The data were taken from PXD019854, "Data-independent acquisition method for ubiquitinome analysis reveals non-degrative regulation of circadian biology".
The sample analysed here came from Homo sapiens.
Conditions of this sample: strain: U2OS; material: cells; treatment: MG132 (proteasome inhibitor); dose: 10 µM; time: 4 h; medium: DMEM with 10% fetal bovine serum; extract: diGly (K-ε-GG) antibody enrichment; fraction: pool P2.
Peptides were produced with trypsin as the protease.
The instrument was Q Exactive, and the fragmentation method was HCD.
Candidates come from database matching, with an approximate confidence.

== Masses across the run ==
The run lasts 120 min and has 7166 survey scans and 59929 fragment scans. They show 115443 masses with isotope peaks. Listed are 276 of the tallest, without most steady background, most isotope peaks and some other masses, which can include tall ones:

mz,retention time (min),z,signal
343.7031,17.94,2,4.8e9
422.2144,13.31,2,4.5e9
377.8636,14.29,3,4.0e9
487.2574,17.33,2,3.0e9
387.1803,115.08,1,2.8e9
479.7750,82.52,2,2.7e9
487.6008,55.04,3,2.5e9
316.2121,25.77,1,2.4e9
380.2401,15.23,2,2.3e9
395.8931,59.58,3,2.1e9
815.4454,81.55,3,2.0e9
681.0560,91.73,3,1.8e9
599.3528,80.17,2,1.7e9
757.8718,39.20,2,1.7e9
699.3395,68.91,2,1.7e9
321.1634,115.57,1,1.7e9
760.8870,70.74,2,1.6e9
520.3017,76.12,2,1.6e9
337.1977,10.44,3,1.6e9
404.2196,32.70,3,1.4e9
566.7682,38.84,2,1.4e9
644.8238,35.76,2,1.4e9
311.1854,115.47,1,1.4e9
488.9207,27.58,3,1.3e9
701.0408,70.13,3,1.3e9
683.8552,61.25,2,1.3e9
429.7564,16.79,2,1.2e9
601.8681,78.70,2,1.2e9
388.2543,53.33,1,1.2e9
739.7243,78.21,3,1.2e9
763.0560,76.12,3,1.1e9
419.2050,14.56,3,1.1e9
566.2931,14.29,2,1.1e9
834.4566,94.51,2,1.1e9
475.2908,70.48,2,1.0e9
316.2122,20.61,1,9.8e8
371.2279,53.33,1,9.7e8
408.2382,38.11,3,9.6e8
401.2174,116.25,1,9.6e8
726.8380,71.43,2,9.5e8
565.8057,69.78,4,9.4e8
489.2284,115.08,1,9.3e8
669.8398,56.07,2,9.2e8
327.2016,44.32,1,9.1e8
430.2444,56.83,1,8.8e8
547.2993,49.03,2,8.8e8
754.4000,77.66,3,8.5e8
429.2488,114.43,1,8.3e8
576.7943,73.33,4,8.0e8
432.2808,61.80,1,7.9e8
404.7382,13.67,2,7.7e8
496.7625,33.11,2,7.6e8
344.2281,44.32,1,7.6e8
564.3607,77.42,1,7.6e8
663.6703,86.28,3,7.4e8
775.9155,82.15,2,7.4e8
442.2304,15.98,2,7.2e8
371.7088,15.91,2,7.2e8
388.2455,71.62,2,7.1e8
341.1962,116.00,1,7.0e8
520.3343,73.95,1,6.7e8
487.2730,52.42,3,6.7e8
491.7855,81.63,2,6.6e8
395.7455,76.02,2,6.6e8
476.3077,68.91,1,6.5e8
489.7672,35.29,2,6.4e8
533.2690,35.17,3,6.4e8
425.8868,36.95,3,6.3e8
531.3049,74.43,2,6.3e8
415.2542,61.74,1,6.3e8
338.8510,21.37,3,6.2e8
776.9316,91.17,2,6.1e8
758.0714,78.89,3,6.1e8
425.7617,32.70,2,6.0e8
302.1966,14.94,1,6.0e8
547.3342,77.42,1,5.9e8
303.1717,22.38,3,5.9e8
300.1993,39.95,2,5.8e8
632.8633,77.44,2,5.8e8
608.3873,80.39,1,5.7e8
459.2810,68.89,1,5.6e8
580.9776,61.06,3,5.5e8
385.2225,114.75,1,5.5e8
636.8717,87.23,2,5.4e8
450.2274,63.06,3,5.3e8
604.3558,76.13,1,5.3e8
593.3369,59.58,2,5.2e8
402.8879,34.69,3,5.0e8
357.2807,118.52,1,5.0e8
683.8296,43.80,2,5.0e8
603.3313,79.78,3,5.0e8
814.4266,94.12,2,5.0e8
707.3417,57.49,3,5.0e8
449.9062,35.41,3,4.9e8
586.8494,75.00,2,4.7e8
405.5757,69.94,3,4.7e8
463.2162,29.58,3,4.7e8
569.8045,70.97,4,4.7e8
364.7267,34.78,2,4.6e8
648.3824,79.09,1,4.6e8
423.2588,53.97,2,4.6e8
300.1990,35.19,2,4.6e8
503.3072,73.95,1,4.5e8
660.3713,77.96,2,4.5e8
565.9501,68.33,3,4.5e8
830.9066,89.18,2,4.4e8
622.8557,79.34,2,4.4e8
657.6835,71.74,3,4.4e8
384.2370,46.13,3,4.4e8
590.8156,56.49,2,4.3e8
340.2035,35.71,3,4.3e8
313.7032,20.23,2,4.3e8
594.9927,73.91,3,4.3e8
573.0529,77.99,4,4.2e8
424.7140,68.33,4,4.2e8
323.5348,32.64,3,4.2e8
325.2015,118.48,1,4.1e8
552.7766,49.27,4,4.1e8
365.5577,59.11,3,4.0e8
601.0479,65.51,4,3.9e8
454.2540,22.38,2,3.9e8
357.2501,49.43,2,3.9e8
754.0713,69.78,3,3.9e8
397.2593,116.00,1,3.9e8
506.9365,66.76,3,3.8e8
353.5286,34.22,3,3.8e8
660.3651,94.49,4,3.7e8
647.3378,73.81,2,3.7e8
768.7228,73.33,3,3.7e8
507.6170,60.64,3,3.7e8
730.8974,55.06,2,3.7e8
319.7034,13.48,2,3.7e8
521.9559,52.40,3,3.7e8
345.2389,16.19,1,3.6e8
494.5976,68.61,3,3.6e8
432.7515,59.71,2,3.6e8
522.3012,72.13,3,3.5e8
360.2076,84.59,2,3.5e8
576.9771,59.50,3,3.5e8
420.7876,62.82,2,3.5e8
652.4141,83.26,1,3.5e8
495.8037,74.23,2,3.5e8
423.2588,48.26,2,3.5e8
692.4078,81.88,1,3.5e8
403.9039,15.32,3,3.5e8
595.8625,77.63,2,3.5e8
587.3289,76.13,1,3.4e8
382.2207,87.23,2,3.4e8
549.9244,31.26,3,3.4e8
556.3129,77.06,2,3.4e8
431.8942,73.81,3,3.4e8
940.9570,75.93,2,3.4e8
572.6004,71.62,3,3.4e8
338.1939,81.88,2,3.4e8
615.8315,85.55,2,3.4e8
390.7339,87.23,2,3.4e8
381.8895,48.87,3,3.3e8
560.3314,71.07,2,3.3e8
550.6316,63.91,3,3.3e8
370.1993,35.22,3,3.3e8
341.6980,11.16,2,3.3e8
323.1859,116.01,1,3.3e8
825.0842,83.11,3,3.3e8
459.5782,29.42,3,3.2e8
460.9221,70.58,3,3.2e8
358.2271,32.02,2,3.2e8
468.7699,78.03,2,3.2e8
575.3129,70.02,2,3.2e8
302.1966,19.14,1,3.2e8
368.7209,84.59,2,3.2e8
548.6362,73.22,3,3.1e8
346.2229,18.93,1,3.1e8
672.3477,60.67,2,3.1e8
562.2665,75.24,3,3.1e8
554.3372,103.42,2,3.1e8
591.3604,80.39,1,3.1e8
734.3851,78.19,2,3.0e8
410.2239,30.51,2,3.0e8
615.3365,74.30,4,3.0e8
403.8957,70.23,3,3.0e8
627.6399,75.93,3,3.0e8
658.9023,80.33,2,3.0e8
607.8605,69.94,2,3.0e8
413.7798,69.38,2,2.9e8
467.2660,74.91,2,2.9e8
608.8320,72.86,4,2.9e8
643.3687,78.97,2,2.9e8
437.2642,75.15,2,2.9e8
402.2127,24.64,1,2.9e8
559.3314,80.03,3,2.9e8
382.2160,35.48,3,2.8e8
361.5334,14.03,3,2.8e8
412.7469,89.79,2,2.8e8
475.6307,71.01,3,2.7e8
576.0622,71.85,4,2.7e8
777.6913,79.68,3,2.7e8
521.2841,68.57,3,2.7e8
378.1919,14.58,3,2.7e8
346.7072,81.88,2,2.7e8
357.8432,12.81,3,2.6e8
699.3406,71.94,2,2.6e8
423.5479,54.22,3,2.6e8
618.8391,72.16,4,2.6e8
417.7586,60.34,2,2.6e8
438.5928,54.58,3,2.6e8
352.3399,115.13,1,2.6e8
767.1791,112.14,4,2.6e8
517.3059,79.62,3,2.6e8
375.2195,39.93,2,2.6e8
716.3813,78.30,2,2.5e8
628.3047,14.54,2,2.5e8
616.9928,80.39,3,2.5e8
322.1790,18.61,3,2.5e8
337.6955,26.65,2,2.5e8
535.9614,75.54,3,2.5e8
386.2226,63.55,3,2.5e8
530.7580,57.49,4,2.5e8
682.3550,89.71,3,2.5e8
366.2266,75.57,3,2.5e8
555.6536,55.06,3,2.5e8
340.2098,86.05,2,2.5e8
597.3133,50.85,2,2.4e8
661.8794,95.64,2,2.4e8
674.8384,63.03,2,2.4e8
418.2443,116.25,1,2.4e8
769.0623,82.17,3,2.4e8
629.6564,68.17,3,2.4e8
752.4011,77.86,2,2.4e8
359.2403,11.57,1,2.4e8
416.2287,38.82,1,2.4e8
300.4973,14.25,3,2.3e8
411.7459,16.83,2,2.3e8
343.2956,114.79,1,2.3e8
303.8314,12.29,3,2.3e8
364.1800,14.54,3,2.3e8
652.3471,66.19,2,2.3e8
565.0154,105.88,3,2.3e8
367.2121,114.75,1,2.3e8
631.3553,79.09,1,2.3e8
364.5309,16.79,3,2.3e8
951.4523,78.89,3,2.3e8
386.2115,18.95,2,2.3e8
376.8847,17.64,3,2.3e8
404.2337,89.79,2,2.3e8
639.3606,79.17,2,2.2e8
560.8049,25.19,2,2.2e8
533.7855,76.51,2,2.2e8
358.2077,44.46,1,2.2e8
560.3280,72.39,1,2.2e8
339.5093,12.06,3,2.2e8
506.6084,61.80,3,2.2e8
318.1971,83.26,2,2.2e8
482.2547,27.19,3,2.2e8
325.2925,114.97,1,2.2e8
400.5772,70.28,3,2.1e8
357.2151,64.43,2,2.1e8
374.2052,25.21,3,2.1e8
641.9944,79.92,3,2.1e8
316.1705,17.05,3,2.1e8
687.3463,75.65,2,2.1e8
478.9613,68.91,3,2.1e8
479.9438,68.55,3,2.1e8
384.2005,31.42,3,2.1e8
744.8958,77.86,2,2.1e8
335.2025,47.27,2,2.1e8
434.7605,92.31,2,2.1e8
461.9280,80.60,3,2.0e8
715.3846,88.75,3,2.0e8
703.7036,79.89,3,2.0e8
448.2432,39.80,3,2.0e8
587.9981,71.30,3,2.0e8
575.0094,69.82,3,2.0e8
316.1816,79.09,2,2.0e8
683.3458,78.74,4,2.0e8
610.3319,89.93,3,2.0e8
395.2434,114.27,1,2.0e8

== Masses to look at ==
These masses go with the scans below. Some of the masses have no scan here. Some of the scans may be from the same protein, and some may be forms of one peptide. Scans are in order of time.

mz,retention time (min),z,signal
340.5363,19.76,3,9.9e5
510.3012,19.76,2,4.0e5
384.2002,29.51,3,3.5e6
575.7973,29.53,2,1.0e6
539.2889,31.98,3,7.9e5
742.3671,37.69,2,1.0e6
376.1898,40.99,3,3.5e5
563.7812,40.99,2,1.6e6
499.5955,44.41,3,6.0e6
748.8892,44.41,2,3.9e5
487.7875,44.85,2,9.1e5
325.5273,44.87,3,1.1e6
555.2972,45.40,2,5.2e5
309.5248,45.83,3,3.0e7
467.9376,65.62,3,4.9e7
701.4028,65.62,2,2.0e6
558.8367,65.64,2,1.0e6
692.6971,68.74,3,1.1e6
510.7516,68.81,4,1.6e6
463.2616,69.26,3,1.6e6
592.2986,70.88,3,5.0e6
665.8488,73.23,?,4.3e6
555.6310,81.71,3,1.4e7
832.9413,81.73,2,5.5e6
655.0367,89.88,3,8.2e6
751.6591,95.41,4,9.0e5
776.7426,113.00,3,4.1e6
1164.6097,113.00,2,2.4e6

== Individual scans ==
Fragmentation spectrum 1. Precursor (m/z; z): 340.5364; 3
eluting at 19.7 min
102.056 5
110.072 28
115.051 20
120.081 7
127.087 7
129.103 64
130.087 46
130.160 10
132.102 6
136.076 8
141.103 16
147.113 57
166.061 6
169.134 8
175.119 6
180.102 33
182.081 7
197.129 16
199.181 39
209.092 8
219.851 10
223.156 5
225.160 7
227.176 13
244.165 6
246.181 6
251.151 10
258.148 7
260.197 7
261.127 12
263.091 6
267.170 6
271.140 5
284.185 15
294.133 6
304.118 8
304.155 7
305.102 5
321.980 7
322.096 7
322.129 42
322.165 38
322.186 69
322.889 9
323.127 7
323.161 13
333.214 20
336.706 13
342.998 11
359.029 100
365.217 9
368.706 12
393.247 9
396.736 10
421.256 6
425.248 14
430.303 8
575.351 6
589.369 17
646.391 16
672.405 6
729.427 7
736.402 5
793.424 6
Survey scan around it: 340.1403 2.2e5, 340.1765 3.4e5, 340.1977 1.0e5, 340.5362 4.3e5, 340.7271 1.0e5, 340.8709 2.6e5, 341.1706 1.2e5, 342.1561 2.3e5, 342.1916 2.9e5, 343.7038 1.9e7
Peaks accounted for:
147.113: y1 +K
246.181: y2 +V
333.214: y3 +S
575.351: y4 +K[GG]
646.391: y5 +A
793.424: y6 +M[Oxidation]
227.176: b2 +IL
129.103: y1-H2O
130.087: y1-NH3
729.427: y6-CH4SO
199.181: a2
Top hit: ILM[Oxidation]AK[GG]SVK
Conf.: 99%

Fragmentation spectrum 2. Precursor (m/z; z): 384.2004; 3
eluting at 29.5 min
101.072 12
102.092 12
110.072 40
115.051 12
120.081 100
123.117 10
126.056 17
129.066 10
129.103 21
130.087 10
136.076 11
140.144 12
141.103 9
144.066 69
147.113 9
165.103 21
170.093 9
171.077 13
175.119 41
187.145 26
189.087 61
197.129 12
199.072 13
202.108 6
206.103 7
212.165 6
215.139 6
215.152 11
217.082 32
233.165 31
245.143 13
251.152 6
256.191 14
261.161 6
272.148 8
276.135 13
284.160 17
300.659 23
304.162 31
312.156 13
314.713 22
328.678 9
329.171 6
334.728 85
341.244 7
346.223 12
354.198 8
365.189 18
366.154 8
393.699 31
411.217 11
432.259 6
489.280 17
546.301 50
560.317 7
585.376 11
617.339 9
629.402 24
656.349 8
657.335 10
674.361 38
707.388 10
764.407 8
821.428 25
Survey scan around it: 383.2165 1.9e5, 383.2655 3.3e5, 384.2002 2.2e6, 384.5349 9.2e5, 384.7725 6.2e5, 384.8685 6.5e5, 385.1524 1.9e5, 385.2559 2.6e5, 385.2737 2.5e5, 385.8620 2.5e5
Peaks accounted for:
175.119: y1 +R
304.162: y2 +E
546.301: y3 +K[GG]
674.361: y4 +Q
821.428: y5 +F
411.217: y5^2
217.082: b2 +DT
656.349: y4-H2O
657.335: y4-NH3
328.678: y4-H2O^2
329.171: y4-NH3^2
199.072: b2-H2O
312.156: b3-H2O
189.087: a2
101.072: immonium Q
120.081: immonium F
Top hit: DTIFQK[GG]ER
Conf.: 99%

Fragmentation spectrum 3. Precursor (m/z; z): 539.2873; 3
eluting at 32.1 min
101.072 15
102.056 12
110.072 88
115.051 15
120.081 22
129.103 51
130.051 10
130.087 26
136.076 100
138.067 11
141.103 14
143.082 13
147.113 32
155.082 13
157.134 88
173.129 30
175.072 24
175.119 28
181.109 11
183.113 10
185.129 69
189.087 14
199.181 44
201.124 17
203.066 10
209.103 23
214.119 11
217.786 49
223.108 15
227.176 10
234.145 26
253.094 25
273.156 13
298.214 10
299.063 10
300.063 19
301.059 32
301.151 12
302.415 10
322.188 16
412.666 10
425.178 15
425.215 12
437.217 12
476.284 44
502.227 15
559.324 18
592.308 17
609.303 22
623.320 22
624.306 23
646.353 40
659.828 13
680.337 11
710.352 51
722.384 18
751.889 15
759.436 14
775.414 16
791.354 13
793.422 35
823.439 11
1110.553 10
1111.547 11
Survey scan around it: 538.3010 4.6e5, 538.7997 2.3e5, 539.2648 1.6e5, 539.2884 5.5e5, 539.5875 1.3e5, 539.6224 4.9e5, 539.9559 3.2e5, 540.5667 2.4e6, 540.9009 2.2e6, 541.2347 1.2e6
Peaks accounted for:
147.113: y1 +K
234.145: y2 +S
476.284: y3 +K[GG]
623.320: y4 +M[Oxidation]
710.352: y5 +S
823.439: y6 +L
1110.553: y9 +DTA
624.306: y10^2 +H
659.828: y11^2 +A
751.889: y13^2 +AL
185.129: b2 +LA
298.214: b3 +L
722.384: b7
793.422: b8 +A
129.103: y1-H2O
130.087: y1-NH3
559.324: y4-CH4SO
646.353: y5-CH4SO
759.436: y6-CH4SO
592.308: y10-CH4SO^2
775.414: b8-H2O
157.134: a2
322.188: internal LAH
425.178: internal AHDT
437.217: internal LAHD
110.072: immonium H
Top hit: LALAHDTALSM[Oxidation]K[GG]SK
Conf.: 99%

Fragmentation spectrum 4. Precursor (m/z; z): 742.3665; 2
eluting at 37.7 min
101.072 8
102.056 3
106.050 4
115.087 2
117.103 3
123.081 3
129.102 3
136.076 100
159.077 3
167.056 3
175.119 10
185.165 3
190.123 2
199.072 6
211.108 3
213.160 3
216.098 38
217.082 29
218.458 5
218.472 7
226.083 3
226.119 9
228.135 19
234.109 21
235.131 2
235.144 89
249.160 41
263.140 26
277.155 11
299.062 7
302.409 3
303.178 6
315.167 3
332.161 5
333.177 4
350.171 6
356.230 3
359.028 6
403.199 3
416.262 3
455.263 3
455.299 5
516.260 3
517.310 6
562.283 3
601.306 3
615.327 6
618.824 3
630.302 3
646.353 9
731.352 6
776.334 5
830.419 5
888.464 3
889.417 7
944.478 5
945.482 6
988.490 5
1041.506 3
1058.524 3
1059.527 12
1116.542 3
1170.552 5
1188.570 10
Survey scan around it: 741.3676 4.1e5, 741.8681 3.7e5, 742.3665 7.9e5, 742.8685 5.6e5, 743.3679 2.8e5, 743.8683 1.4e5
Peaks accounted for:
106.050: y1 +S
234.109: y2 +Q
333.177: y3 +V
263.140: b2 +YV
350.171: b3 +S
216.098: y2-H2O
217.082: y2-NH3
315.167: y3-H2O
830.419: y6-H2O
1116.542: y9-H2O
332.161: b3-H2O
403.199: b4-H2O
235.144: a2
159.077: internal SA
185.165: internal IV-CO
213.160: internal IV
228.135: internal VQ
356.230: internal K[GG]I
455.299: internal K[GG]IV
516.260: internal C[Carbamidomethyl]K[GG]I
615.327: internal C[Carbamidomethyl]K[GG]IV
630.302: internal NC[Carbamidomethyl]K[GG]I
101.072: immonium Q
136.076: immonium Y
Top hit: YVSATNC[Carbamidomethyl]K[GG]IVQS
Conf.: 90%

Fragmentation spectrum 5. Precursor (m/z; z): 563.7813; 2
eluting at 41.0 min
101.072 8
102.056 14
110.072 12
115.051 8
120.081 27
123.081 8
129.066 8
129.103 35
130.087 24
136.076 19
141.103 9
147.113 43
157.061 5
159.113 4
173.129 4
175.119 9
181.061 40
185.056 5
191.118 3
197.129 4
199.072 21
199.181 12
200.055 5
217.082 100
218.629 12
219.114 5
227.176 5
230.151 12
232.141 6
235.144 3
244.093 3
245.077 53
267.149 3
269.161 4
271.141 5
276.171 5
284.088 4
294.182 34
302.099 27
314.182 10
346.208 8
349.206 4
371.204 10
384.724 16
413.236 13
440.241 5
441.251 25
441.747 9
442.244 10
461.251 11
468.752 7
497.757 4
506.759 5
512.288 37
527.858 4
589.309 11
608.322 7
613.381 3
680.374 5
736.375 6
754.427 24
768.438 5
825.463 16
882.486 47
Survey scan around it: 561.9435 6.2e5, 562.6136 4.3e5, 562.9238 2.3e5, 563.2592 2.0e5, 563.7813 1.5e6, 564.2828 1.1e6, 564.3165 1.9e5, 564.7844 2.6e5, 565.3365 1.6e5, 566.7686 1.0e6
Peaks accounted for:
147.113: y1 +K
294.182: y2 +F
441.251: y3 +F
512.288: y4 +A
754.427: y5 +K[GG]
825.463: y6 +A
413.236: y6^2
882.486: y7 +G
441.747: y7^2
245.077: b2 +DE
302.099: b3 +G
129.103: y1-H2O
130.087: y1-NH3
276.171: y2-H2O
497.757: y8-NH3^2
284.088: b3-H2O
217.082: a2
101.072: internal GA-CO
129.066: internal GA
191.118: internal AF-CO
219.114: internal AF
314.182: internal AK[GG]
371.204: internal GAK[GG]
442.244: internal GAK[GG]A
461.251: internal K[GG]AF
608.322: internal K[GG]AFF
102.056: immonium E
120.081: immonium F
Top hit: DEGAK[GG]AFFK
Conf.: 99%

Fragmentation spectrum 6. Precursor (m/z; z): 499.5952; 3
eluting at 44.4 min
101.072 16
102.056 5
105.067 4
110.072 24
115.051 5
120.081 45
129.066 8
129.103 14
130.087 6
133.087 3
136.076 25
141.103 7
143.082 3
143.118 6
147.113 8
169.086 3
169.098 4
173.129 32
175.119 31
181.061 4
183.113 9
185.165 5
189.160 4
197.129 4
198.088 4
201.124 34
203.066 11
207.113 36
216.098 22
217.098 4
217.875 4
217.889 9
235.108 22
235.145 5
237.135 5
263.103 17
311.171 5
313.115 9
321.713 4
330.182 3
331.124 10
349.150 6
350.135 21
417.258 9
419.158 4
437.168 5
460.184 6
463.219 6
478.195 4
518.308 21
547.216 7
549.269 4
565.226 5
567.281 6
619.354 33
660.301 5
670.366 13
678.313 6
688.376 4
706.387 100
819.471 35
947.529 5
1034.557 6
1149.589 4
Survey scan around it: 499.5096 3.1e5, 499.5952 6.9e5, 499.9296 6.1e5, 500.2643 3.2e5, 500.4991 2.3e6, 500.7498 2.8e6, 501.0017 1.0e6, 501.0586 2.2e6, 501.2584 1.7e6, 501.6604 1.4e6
Peaks accounted for:
175.119: y1 +R
417.258: y2 +K[GG]
518.308: y3 +T
619.354: y4 +T
706.387: y5 +S
819.471: y6 +I
947.529: y7 +Q
1034.557: y8 +S
1149.589: y9 +D
201.124: b2 +IS
463.219: b4 +FD
678.313: b6 +SQ
688.376: y5-H2O
183.113: b2-H2O
330.182: b3-H2O
660.301: b6-H2O
173.129: a2
198.088: internal SQ-H2O
203.066: internal DS
207.113: internal SF-CO
216.098: internal SQ
217.098: internal SF-H2O
235.108: internal SF
263.103: internal FD
313.115: internal DSQ-H2O
331.124: internal DSQ
350.135: internal SFD
437.168: internal SFDS
478.195: internal FDSQ
101.072: immonium Q
120.081: immonium F
Top hit: ISFDSQISTTK[GG]R
Conf.: 99%

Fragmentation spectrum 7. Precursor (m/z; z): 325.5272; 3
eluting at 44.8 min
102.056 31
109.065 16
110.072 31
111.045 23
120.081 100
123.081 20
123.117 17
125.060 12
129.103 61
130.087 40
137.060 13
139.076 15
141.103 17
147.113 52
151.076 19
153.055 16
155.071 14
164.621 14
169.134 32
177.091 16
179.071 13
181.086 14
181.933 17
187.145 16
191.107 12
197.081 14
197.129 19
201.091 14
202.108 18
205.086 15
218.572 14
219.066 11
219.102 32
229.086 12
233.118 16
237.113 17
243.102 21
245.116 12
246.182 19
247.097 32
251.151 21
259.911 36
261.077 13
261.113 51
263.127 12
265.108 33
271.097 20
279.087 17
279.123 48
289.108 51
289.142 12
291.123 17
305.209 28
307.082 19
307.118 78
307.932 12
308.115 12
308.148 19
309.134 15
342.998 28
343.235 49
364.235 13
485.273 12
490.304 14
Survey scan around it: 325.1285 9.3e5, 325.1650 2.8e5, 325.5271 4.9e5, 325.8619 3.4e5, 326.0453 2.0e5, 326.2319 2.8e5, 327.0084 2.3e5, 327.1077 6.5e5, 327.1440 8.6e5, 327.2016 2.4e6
Peaks accounted for:
147.113: y1 +K
246.182: y2 +V
343.235: y3 +P
490.304: y4 +F
485.273: b3 +K[GG]LE
129.103: y1-H2O
130.087: y1-NH3
102.056: immonium E
120.081: immonium F
Top hit: K[GG]LEFPVK
Conf.: 95%

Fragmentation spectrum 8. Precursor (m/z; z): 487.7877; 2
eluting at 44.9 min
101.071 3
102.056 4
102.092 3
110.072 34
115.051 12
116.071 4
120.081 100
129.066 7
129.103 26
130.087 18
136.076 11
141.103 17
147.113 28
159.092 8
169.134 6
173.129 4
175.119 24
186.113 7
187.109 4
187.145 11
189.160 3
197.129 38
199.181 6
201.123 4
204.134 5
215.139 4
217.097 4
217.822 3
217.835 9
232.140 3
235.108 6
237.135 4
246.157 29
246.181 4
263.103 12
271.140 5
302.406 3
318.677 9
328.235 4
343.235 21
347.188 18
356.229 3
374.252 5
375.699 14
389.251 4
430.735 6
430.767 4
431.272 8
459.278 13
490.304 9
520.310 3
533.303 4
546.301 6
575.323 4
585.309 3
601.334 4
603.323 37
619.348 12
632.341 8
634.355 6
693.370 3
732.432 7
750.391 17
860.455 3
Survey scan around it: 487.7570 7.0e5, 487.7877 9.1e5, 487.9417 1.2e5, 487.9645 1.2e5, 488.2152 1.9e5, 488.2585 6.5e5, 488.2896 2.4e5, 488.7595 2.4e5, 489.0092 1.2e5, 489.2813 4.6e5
The same neutral mass as scan 7, at another charge and at about the same time. Recurring here: scan 7's y1, y2, y3 and y4.
Peaks accounted for:
147.113: y1 +K
246.181: y2 +V
343.235: y3 +P
490.304: y4 +F
619.348: y5 +E
732.432: y6 +L
356.229: b2 +K[GG]L
632.341: b4 +EF
129.103: y1-H2O
130.087: y1-NH3
601.334: y5-H2O
328.235: a2
102.056: immonium E
120.081: immonium F
Top hit: K[GG]LEFPVK
Conf.: 99%

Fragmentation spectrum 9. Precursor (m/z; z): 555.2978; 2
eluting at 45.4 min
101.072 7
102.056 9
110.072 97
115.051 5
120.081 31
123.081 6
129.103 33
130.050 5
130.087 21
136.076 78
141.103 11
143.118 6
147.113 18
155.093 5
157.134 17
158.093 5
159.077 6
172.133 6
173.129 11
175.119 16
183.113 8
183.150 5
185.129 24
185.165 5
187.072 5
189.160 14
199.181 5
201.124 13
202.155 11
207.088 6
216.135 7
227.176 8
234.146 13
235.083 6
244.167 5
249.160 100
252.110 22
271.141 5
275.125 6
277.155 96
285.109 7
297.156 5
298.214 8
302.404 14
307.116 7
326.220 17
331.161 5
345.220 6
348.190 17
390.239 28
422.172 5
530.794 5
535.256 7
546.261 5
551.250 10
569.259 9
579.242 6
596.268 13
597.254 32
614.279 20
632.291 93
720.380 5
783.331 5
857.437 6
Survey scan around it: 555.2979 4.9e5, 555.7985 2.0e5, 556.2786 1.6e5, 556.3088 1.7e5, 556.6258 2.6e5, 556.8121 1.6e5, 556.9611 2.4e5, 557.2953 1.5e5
Peaks accounted for: no ion series assigned
Top hit: no confident match

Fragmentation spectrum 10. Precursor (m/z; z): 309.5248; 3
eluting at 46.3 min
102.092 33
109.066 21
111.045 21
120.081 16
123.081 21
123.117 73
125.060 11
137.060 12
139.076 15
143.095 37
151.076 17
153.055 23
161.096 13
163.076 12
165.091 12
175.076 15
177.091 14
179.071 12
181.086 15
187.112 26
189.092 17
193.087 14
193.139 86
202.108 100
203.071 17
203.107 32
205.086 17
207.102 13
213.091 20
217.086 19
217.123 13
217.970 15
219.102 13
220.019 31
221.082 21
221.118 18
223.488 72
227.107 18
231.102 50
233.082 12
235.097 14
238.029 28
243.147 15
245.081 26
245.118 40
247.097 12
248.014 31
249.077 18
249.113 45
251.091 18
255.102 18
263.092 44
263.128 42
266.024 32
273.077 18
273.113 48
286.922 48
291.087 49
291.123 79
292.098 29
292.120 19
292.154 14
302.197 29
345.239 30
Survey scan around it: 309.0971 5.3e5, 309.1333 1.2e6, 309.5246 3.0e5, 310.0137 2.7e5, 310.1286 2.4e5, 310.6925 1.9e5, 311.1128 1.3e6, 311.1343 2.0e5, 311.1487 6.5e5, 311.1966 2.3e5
Peaks accounted for: no ion series assigned
Top hit: unidentified

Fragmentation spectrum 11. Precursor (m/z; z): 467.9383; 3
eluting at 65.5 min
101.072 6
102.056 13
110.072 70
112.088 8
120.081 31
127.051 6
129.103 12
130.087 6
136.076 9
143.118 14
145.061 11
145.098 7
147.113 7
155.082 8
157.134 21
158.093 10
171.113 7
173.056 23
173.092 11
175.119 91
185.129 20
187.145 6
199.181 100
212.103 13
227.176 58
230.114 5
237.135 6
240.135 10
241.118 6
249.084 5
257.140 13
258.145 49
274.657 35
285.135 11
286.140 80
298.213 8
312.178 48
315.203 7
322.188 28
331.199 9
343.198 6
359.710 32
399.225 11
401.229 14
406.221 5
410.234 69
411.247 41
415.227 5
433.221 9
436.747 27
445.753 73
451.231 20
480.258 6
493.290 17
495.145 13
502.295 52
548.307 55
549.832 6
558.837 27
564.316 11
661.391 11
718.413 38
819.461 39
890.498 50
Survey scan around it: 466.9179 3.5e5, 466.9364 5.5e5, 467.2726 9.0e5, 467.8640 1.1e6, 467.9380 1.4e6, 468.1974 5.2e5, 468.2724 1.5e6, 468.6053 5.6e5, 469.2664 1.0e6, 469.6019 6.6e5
Peaks accounted for:
175.119: y1 +R
312.178: y2 +H
411.247: y3 +V
548.307: y4 +H
274.657: y4^2
661.391: y5 +L
331.199: y5^2
718.413: y6 +G
359.710: y6^2
819.461: y7 +T
410.234: y7^2
890.498: y8 +A
445.753: y8^2
502.295: y9^2 +L
558.837: y10^2 +L
173.056: b2 +DG
286.140: b3 +I
399.225: b4 +L
158.093: y1-NH3
401.229: y7-H2O^2
436.747: y8-H2O^2
493.290: y9-H2O^2
549.832: y10-H2O^2
145.061: a2
258.145: a3
143.118: internal GI-CO
145.098: internal AT-CO
155.082: internal AT-H2O
157.134: internal LA-CO
171.113: internal GI
173.092: internal AT
185.129: internal LA
199.181: internal IL-CO
212.103: internal ATG-H2O
227.176: internal IL
230.114: internal ATG
237.135: internal HV
298.213: internal LLA
343.198: internal LATG
110.072: immonium H
112.088: immonium R-NH3
Top hit: DGILLATGLHVHR
Conf.: 99%

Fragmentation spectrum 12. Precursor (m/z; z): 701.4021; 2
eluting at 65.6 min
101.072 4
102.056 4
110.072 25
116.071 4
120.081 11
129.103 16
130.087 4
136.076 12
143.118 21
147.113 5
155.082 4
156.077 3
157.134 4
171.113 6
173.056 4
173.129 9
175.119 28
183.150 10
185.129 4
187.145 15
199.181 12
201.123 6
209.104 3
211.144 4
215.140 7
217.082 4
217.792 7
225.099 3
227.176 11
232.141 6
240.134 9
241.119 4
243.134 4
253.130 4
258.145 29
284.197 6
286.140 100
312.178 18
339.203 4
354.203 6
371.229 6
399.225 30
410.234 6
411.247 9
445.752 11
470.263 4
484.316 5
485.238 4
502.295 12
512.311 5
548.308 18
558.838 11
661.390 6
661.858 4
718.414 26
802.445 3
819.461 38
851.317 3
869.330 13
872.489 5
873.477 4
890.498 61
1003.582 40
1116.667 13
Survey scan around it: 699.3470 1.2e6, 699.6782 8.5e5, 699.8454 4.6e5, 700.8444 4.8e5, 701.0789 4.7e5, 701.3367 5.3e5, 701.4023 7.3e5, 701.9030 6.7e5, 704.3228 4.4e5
Same neutral mass as scan 11, at another charge and at about the same time. Recurring here: scan 11's y5, y6, y7, y7^2, y8, y8^2, y9^2 and y10^2.
Peaks accounted for:
175.119: y1 +R
312.178: y2 +H
411.247: y3 +V
548.308: y4 +H
661.390: y5 +L
718.414: y6 +G
819.461: y7 +T
410.234: y7^2
890.498: y8 +A
445.752: y8^2
1003.582: y9 +L
502.295: y9^2
1116.667: y10 +L
558.838: y10^2
173.056: b2 +DG
286.140: b3 +I
399.225: b4 +L
512.311: b5 +L
872.489: y8-H2O
873.477: y8-NH3
258.145: a3
371.229: a4
484.316: a5
143.118: internal GI-CO
157.134: internal LA-CO
171.113: internal GI
185.129: internal LA
199.181: internal IL-CO
227.176: internal IL
284.197: internal GIL
110.072: immonium H
Top hit: DGILLATGLHVHR
Conf.: 99%

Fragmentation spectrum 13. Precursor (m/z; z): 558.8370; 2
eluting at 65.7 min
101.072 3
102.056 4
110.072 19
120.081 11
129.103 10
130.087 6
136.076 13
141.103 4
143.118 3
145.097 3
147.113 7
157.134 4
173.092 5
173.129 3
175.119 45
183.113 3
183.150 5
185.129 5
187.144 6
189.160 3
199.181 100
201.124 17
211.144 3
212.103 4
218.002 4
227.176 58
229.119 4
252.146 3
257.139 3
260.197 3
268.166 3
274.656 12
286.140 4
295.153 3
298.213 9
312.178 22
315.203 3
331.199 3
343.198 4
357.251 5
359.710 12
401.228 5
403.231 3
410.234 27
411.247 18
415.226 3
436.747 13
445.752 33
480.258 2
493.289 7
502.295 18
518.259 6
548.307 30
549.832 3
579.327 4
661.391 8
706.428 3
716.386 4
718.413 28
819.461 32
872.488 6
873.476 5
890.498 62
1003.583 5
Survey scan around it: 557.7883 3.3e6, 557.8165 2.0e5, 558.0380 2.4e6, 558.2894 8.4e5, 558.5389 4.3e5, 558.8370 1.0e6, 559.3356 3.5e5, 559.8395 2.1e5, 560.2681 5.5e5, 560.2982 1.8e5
Compared with scan 12, the neutral mass is about 285.13 Da lighter. The two peak together, so the shorter may have broken off the longer in the ion source. The peaks in common include scan 12's y5, y6, y7, y7^2, y8, y8^2, y9 and y9^2. Shifted by that mass: that scan's b5 to 227.176 (b2 here).
Peaks accounted for:
175.119: y1 +R
312.178: y2 +H
411.247: y3 +V
548.307: y4 +H
661.391: y5 +L
331.199: y5^2
718.413: y6 +G
359.710: y6^2
819.461: y7 +T
410.234: y7^2
890.498: y8 +A
445.752: y8^2
1003.583: y9 +L
502.295: y9^2
227.176: b2 +LL
298.213: b3 +A
706.428: b7
295.153: y2-NH3
401.228: y7-H2O^2
872.488: y8-H2O
873.476: y8-NH3
436.747: y8-H2O^2
493.289: y9-H2O^2
199.181: a2
549.832: prec-H2O^2
145.097: internal AT-CO
157.134: internal LA-CO
173.092: internal AT
185.129: internal LA
343.198: internal LATG
110.072: immonium H
Top hit: LLATGLHVHR
Conf.: 99%

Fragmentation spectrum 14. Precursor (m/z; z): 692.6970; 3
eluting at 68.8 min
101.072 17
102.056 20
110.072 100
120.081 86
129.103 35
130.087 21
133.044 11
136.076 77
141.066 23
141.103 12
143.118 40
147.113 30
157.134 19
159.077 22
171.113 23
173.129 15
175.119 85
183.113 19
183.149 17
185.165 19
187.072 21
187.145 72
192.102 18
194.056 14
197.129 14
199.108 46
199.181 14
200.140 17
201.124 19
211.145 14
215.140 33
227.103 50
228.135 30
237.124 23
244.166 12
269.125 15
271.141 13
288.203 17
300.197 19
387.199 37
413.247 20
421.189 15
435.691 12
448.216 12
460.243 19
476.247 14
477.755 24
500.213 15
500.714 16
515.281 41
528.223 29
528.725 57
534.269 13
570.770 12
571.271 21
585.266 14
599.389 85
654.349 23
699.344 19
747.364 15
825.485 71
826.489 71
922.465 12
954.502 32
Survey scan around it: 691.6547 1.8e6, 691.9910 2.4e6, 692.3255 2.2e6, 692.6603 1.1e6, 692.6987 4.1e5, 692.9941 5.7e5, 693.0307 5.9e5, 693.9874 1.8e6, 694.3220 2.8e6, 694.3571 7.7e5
Peaks accounted for:
175.119: y1 +R
387.199: y3 +PD
954.502: y7
477.755: y7^2
199.108: b2 +TP
654.349: b6
922.465: b9 +PGN
171.113: a2
102.056: immonium E
Top hit: TPLENVPGNLSPIK[GG]DPDR
Conf.: 90%

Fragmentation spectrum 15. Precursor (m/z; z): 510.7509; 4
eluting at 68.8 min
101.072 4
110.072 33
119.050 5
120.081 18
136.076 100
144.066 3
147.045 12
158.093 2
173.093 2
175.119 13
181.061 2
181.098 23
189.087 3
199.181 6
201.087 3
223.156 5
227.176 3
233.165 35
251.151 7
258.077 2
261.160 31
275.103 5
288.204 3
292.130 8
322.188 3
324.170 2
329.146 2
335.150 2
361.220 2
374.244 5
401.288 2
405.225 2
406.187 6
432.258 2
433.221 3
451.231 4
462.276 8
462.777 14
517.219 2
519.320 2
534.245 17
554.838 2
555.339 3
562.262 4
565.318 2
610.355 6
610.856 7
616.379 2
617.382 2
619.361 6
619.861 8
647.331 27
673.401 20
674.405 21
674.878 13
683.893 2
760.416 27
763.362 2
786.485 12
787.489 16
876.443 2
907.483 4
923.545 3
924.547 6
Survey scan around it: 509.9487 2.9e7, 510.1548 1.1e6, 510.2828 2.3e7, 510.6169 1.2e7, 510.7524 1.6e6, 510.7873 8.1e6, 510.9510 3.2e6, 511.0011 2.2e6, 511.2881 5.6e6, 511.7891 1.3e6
Peaks accounted for:
175.119: y1 +R
361.220: y3 +SV
432.258: y4 +A
763.362: y7 +DSE
876.443: y8 +L
158.093: y1-NH3
189.087: a2
101.072: immonium Q
110.072: immonium H
120.081: immonium F
Top hit: DTQDHLAVFHLDSEASVR
Conf.: 75%
Probably mixed in: YQEALHLGSQLLR/3 at m/z 509.95, with y2 288.204, b2 292.130, y3 401.288, y5 616.379, y6 673.401, y7 786.485, y8 923.545

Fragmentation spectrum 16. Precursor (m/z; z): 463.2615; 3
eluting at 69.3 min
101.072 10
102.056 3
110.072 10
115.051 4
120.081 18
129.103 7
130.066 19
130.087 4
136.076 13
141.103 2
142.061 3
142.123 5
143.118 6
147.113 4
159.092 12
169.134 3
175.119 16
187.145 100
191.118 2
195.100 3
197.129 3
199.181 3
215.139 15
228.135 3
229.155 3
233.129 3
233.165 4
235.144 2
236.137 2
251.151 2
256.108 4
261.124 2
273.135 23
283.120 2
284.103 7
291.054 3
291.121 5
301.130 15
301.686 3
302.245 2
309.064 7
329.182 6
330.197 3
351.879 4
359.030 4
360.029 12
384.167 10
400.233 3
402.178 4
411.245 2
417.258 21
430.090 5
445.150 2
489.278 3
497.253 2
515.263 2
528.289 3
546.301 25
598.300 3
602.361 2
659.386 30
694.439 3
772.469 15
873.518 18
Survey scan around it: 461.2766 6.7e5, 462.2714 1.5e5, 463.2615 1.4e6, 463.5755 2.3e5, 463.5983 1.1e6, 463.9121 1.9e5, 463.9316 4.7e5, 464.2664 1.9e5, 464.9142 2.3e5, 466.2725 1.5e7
Peaks accounted for:
175.119: y1 +R
417.258: y2 +K[GG]
546.301: y3 +E
659.386: y4 +L
330.197: y4^2
772.469: y5 +L
873.518: y6 +T
215.139: b2 +TI
329.182: b3 +N
515.263: b4 +W
400.233: y2-NH3
528.289: y3-H2O
197.129: b2-H2O
497.253: b4-H2O
598.300: b5-H2O
187.145: a2
228.135: internal IN
273.135: internal NW-CO
301.130: internal NW
384.167: internal NWT-H2O
402.178: internal NWT
102.056: immonium E
159.092: immonium W
Top hit: TINWTLLEK[GG]R
Conf.: 99%

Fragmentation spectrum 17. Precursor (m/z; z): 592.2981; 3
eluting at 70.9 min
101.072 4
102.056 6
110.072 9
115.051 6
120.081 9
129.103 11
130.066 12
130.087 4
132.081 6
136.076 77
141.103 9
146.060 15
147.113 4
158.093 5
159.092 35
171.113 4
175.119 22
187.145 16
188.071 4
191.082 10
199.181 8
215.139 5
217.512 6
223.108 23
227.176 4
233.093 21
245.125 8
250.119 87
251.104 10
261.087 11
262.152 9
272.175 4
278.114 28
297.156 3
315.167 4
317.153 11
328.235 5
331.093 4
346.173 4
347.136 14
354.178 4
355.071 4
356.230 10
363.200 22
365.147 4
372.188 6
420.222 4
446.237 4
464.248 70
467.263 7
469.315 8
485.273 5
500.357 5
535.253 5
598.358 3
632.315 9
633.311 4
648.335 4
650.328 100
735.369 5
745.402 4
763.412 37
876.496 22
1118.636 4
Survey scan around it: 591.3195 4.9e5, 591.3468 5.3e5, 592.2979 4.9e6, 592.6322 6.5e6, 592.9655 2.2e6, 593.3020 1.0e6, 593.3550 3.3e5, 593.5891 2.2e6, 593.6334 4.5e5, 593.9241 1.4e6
Peaks accounted for:
175.119: y1 +R
262.152: y2 +S
363.200: y3 +T
464.248: y4 +T
650.328: y5 +W
763.412: y6 +L
876.496: y7 +L
1118.636: y8 +K[GG]
278.114: b2 +NY
365.147: b3 +S
158.093: y1-NH3
245.125: y2-NH3
346.173: y3-NH3
446.237: y4-H2O
632.315: y5-H2O
317.153: y5-NH3^2
745.402: y6-H2O
261.087: b2-NH3
347.136: b3-H2O
250.119: a2
199.181: internal LL-CO
223.108: internal YS-CO
227.176: internal LL
233.093: internal YS-H2O
251.104: internal YS
328.235: internal K[GG]L-CO
354.178: internal EK[GG]-H2O
356.230: internal K[GG]L
372.188: internal EK[GG]
467.263: internal EK[GG]L-H2O
469.315: internal K[GG]LL
485.273: internal EK[GG]L
535.253: internal YEK[GG]
598.358: internal EK[GG]LL
648.335: internal YEK[GG]L
102.056: immonium E
136.076: immonium Y
159.092: immonium W
Top hit: NYSYEK[GG]LLWTTSR
Conf.: 99%

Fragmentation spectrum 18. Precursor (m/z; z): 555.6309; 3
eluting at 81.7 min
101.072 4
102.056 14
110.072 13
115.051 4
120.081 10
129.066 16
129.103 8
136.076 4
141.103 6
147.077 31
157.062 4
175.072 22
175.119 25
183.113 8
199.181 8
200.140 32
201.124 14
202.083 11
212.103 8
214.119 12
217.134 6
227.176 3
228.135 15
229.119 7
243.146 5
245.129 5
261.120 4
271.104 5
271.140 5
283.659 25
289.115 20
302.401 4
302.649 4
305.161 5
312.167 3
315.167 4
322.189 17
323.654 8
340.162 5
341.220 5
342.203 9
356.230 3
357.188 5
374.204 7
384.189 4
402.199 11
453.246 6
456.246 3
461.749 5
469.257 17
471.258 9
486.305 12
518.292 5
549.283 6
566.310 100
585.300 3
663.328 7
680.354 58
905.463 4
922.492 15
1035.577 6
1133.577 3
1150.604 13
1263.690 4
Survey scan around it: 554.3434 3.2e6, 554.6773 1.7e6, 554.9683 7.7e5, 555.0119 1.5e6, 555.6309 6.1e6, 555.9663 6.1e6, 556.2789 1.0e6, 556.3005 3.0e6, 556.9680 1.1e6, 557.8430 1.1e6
Peaks accounted for:
175.119: y1 +R
322.189: y2 +F
469.257: y3 +F
566.310: y4 +P
283.659: y4^2
680.354: y5 +N
922.492: y6 +K[GG]
461.749: y6^2
1035.577: y7 +L
518.292: y7^2
1150.604: y8 +D
1263.690: y9 +L
175.072: b2 +SS
289.115: b3 +N
402.199: b4 +L
305.161: y2-NH3
549.283: y4-NH3
663.328: y5-NH3
905.463: y6-NH3
1133.577: y8-NH3
157.062: b2-H2O
271.104: b3-H2O
384.189: b4-H2O
147.077: a2
261.120: a3
374.204: a4
199.181: internal LL-CO
200.140: internal NL-CO
201.124: internal LD-CO
202.083: internal SN
212.103: internal NP
217.134: internal PF-CO
227.176: internal LL
228.135: internal NL
229.119: internal LD
245.129: internal PF
315.167: internal SNL
341.220: internal NLL
342.203: internal LLD
356.230: internal LK[GG]
357.188: internal K[GG]N
456.246: internal NLLD
471.258: internal DLK[GG]
585.300: internal DLK[GG]N
120.081: immonium F
Top hit: SSNLLDLK[GG]NPFFR
Conf.: 99%

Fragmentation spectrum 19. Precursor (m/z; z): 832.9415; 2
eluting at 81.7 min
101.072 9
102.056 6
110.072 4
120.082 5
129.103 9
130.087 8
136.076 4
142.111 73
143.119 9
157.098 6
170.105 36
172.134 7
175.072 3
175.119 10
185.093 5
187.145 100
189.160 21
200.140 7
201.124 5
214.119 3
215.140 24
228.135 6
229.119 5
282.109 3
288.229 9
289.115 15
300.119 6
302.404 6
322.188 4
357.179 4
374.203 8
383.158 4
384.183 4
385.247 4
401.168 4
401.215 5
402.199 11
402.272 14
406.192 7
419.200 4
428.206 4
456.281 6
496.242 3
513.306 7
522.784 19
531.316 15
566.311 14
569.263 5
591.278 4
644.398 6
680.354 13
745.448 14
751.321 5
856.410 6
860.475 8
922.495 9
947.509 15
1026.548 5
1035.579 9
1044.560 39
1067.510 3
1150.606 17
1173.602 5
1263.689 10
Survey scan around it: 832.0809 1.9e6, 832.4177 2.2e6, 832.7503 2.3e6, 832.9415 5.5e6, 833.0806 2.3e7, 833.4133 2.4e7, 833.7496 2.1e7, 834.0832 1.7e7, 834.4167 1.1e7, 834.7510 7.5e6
The same neutral mass as scan 18, in a different charge state and at about the same time. Shared peaks include that scan's y1, y2, y4, y5, y6, y7, y8 and y9.
Peaks accounted for:
175.119: y1 +R
322.188: y2 +F
566.311: y4 +PF
680.354: y5 +N
922.495: y6 +K[GG]
1035.579: y7 +L
1150.606: y8 +D
1263.689: y9 +L
175.072: b2 +SS
289.115: b3 +N
402.199: b4 +L
374.203: a4
120.082: immonium F
Top hit: SSNLLDLK[GG]NPFFR
Conf.: 99%

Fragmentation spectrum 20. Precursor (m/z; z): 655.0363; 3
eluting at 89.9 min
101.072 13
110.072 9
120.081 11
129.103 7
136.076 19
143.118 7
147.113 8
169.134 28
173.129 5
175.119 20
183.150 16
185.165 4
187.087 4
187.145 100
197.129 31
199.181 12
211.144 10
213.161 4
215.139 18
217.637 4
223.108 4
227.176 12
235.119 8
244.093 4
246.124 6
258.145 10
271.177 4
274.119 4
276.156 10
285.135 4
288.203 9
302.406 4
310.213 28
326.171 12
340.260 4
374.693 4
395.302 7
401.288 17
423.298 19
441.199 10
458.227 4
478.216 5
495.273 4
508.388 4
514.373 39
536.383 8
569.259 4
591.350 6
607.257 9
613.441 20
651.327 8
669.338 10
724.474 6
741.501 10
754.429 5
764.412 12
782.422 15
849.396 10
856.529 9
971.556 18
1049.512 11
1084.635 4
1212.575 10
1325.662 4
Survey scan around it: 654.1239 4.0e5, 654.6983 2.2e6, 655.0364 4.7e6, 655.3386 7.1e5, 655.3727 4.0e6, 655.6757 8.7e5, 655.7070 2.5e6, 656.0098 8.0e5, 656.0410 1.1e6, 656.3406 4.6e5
Peaks accounted for:
175.119: y1 +R
288.203: y2 +L
401.288: y3 +L
514.373: y4 +I
613.441: y5 +V
741.501: y6 +Q
856.529: y7 +D
971.556: y8 +D
1084.635: y9 +L
591.350: y10^2 +P
211.144: b2 +IP
495.273: b4 +HF
669.338: b6 +SS
782.422: b7 +L
271.177: y2-NH3
724.474: y6-NH3
651.327: b6-H2O
326.171: b6-H2O^2
764.412: b7-H2O
183.150: a2
754.429: a7
340.260: internal ILL
441.199: internal PLDD
569.259: internal PLDDQ
101.072: immonium Q
110.072: immonium H
120.081: immonium F
Top hit: IPHFSSLPLDDQVILLR
Conf.: 90%

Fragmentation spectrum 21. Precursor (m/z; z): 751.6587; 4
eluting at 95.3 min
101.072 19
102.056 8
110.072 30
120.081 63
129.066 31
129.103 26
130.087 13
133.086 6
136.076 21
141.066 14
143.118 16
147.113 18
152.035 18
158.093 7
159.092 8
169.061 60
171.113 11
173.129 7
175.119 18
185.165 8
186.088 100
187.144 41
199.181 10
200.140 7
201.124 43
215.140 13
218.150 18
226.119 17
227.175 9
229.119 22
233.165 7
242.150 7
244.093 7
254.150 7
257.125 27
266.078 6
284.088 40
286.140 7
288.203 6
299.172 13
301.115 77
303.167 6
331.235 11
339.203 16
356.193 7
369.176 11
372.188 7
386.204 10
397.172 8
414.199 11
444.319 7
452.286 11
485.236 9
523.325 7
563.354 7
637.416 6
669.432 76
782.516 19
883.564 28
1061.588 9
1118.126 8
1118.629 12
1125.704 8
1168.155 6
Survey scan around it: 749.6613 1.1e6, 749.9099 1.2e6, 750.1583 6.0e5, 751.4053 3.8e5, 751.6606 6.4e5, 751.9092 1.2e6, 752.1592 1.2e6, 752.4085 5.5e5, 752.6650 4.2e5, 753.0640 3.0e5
Peaks accounted for:
147.113: y1 +K
218.150: y2 +A
331.235: y3 +L
444.319: y4 +L
669.432: y6 +PQ
782.516: y7 +L
883.564: y8 +T
1125.704: y9 +K[GG]
563.354: y9^2
1061.588: y19^2
1118.126: y20^2 +L
186.088: b2 +GQ
301.115: b3 +D
414.199: b4 +L
129.103: y1-H2O
130.087: y1-NH3
200.140: y2-H2O
201.124: y2-NH3
169.061: b2-NH3
284.088: b3-NH3
397.172: b4-NH3
158.093: a2
386.204: a4
129.066: internal AG
143.118: internal LG-CO
171.113: internal LG
187.144: internal TL-CO
199.181: internal LL-CO
215.140: internal TL
226.119: internal PQ
227.175: internal LL
229.119: internal DL
242.150: internal QL
244.093: internal QD
257.125: internal GQA
286.140: internal DLG
299.172: internal LGQ
339.203: internal LPQ
356.193: internal GQAV
372.188: internal EK[GG]
452.286: internal LPQL
523.325: internal PQLLA
101.072: immonium Q
102.056: immonium E
110.072: immonium H
1118.629: y20^2 M+1
Top hit: GQDLGQAVLDAGHSVSTLEK[GG]TLPQLLAK
Conf.: 90%

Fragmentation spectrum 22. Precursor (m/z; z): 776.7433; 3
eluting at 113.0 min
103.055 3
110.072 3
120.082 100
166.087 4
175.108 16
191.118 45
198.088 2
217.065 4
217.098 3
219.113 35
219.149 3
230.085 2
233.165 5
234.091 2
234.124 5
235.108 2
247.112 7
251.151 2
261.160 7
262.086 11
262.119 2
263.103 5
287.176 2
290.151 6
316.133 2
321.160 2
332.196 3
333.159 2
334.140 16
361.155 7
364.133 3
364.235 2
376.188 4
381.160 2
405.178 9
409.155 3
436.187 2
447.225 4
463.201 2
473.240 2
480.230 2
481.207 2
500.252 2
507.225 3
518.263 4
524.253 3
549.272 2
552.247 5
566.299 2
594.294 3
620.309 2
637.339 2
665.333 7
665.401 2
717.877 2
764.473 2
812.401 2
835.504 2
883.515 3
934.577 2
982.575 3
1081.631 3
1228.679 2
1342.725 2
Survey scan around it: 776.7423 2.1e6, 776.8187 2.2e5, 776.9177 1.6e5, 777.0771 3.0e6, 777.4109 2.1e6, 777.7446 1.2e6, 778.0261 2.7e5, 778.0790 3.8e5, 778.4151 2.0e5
Peaks accounted for:
175.108: y2 +VG
219.113: b2 +AF
290.151: b3 +A
405.178: b4 +D
552.247: b5 +F
665.333: b6 +L
812.401: b7 +F
717.877: b13^2
191.118: a2
524.253: a5
637.339: a6
233.165: internal FL-CO
234.091: internal M[Oxidation]N-CO
234.124: internal NF-CO
235.108: internal DF-CO
247.112: internal VM[Oxidation]
251.151: internal LH
261.160: internal FL
262.086: internal M[Oxidation]N
262.119: internal NF
263.103: internal DF
332.196: internal LFA
334.140: internal FAD
361.155: internal VM[Oxidation]N
364.235: internal ILH
376.188: internal DFL
409.155: internal M[Oxidation]NF
447.225: internal ADFL
481.207: internal FADF
110.072: immonium H
120.082: immonium F
Top hit: AFADFLFASTILHLVVM[Oxidation]NFVG
Conf.: 90%

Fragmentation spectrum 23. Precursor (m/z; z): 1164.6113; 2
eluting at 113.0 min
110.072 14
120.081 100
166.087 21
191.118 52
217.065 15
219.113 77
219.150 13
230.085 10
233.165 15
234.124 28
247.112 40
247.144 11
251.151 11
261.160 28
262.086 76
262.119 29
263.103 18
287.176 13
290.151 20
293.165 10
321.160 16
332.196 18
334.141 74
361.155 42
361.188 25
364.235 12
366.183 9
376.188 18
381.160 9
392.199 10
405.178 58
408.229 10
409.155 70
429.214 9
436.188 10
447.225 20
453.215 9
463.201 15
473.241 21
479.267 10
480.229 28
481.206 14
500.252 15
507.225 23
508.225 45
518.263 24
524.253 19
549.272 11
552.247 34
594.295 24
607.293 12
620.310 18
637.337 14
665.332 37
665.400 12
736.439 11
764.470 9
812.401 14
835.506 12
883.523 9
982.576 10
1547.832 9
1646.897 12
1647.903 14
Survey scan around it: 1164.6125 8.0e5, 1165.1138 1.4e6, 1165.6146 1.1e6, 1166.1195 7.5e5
The same neutral mass as scan 22, at another charge and at about the same time. Recurring here: scan 22's b2, b3, b4, b5, b6 and b7.
Peaks accounted for:
219.113: b2 +AF
290.151: b3 +A
405.178: b4 +D
552.247: b5 +F
665.332: b6 +L
812.401: b7 +F
1547.832: b14
1646.897: b15 +V
191.118: a2
524.253: a5
637.337: a6
332.196: internal LFA
334.141: internal FAD
361.155: internal VM[Oxidation]N
361.188: internal NFV
364.235: internal ILH
376.188: internal DFL
408.229: internal FLF
409.155: internal M[Oxidation]NF
447.225: internal ADFL
479.267: internal FLFA
508.225: internal VM[Oxidation]NF
110.072: immonium H
120.081: immonium F
1647.903: b15 M+1
Top hit: AFADFLFASTILHLVVM[Oxidation]NFVG
Conf.: 90%

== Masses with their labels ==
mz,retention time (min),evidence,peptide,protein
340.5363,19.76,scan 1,ILM[Oxidation]AK[GG]SVK,CARM1
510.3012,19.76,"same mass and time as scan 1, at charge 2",ILM[Oxidation]AK[GG]SVK,CARM1
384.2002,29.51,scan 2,DTIFQK[GG]ER,PRKCD
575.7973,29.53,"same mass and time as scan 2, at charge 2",DTIFQK[GG]ER,PRKCD
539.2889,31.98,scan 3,LALAHDTALSM[Oxidation]K[GG]SK,TRANK1
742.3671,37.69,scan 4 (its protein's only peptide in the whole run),YVSATNC[Carbamidomethyl]K[GG]IVQS,LOXL1 (rests on one peptide)
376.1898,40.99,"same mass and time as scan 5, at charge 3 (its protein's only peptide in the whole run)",DEGAK[GG]AFFK,SLC25A4 (rests on one peptide)
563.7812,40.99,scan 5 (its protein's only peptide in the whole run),DEGAK[GG]AFFK,SLC25A4 (rests on one peptide)
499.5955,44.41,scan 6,ISFDSQISTTK[GG]R,LAMA5
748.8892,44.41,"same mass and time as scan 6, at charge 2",ISFDSQISTTK[GG]R,LAMA5
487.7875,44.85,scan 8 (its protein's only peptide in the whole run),K[GG]LEFPVK,PPP2R1B (or a close relative) (rests on one peptide)
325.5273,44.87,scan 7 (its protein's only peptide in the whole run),K[GG]LEFPVK,PPP2R1B (or a close relative) (rests on one peptide)
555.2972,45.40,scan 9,unassigned,-
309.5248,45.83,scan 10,unassigned,-
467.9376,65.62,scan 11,DGILLATGLHVHR,RXRB (or a close relative)
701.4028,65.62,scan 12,DGILLATGLHVHR,RXRB (or a close relative)
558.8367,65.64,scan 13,LLATGLHVHR,RXRB (or a close relative)
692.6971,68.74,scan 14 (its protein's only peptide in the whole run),TPLENVPGNLSPIK[GG]DPDR,NBEA (rests on one peptide)
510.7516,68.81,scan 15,DTQDHLAVFHLDSEASVR (uncertain),"LAMA5, if the peptide is right"
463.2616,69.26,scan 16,TINWTLLEK[GG]R,PRKCD
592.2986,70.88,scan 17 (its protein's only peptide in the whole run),NYSYEK[GG]LLWTTSR,JUP (rests on one peptide)
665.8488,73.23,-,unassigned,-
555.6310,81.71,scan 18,SSNLLDLK[GG]NPFFR,CARM1
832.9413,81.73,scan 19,SSNLLDLK[GG]NPFFR,CARM1
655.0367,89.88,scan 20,IPHFSSLPLDDQVILLR,RXRB
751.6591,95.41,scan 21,GQDLGQAVLDAGHSVSTLEK[GG]TLPQLLAK,LAMA5
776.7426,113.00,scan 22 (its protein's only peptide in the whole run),AFADFLFASTILHLVVM[Oxidation]NFVG,DAD1 (rests on one peptide)
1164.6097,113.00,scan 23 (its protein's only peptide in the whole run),AFADFLFASTILHLVVM[Oxidation]NFVG,DAD1 (rests on one peptide)

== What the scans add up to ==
- Scans 1, 18 and 19: 2 peptides of Histone-arginine methyltransferase CARM1 (CARM1, Q86X55). These scans cover residues 347-354 and 463-475 of its 608 residues.
- Scans 2 and 16: 2 peptides of Protein kinase C delta type (PRKCD, Q05655). These scans cover residues 217-224 and 605-614 of its 676 residues.
- Scans 6 and 21: 2 peptides of Laminin subunit alpha-5 (LAMA5, O15230). These scans cover residues 2669-2696 and 2954-2965 of its 3695 residues. Scan 15 may belong here too.
- Scans 11, 12, 13 and 20: 3 peptides of Retinoic acid receptor RXR-beta (RXRB, P28702). These scans cover residues 357-373 and 393-405 of its 533 residues. 2 of the peptides could also come from a close relative.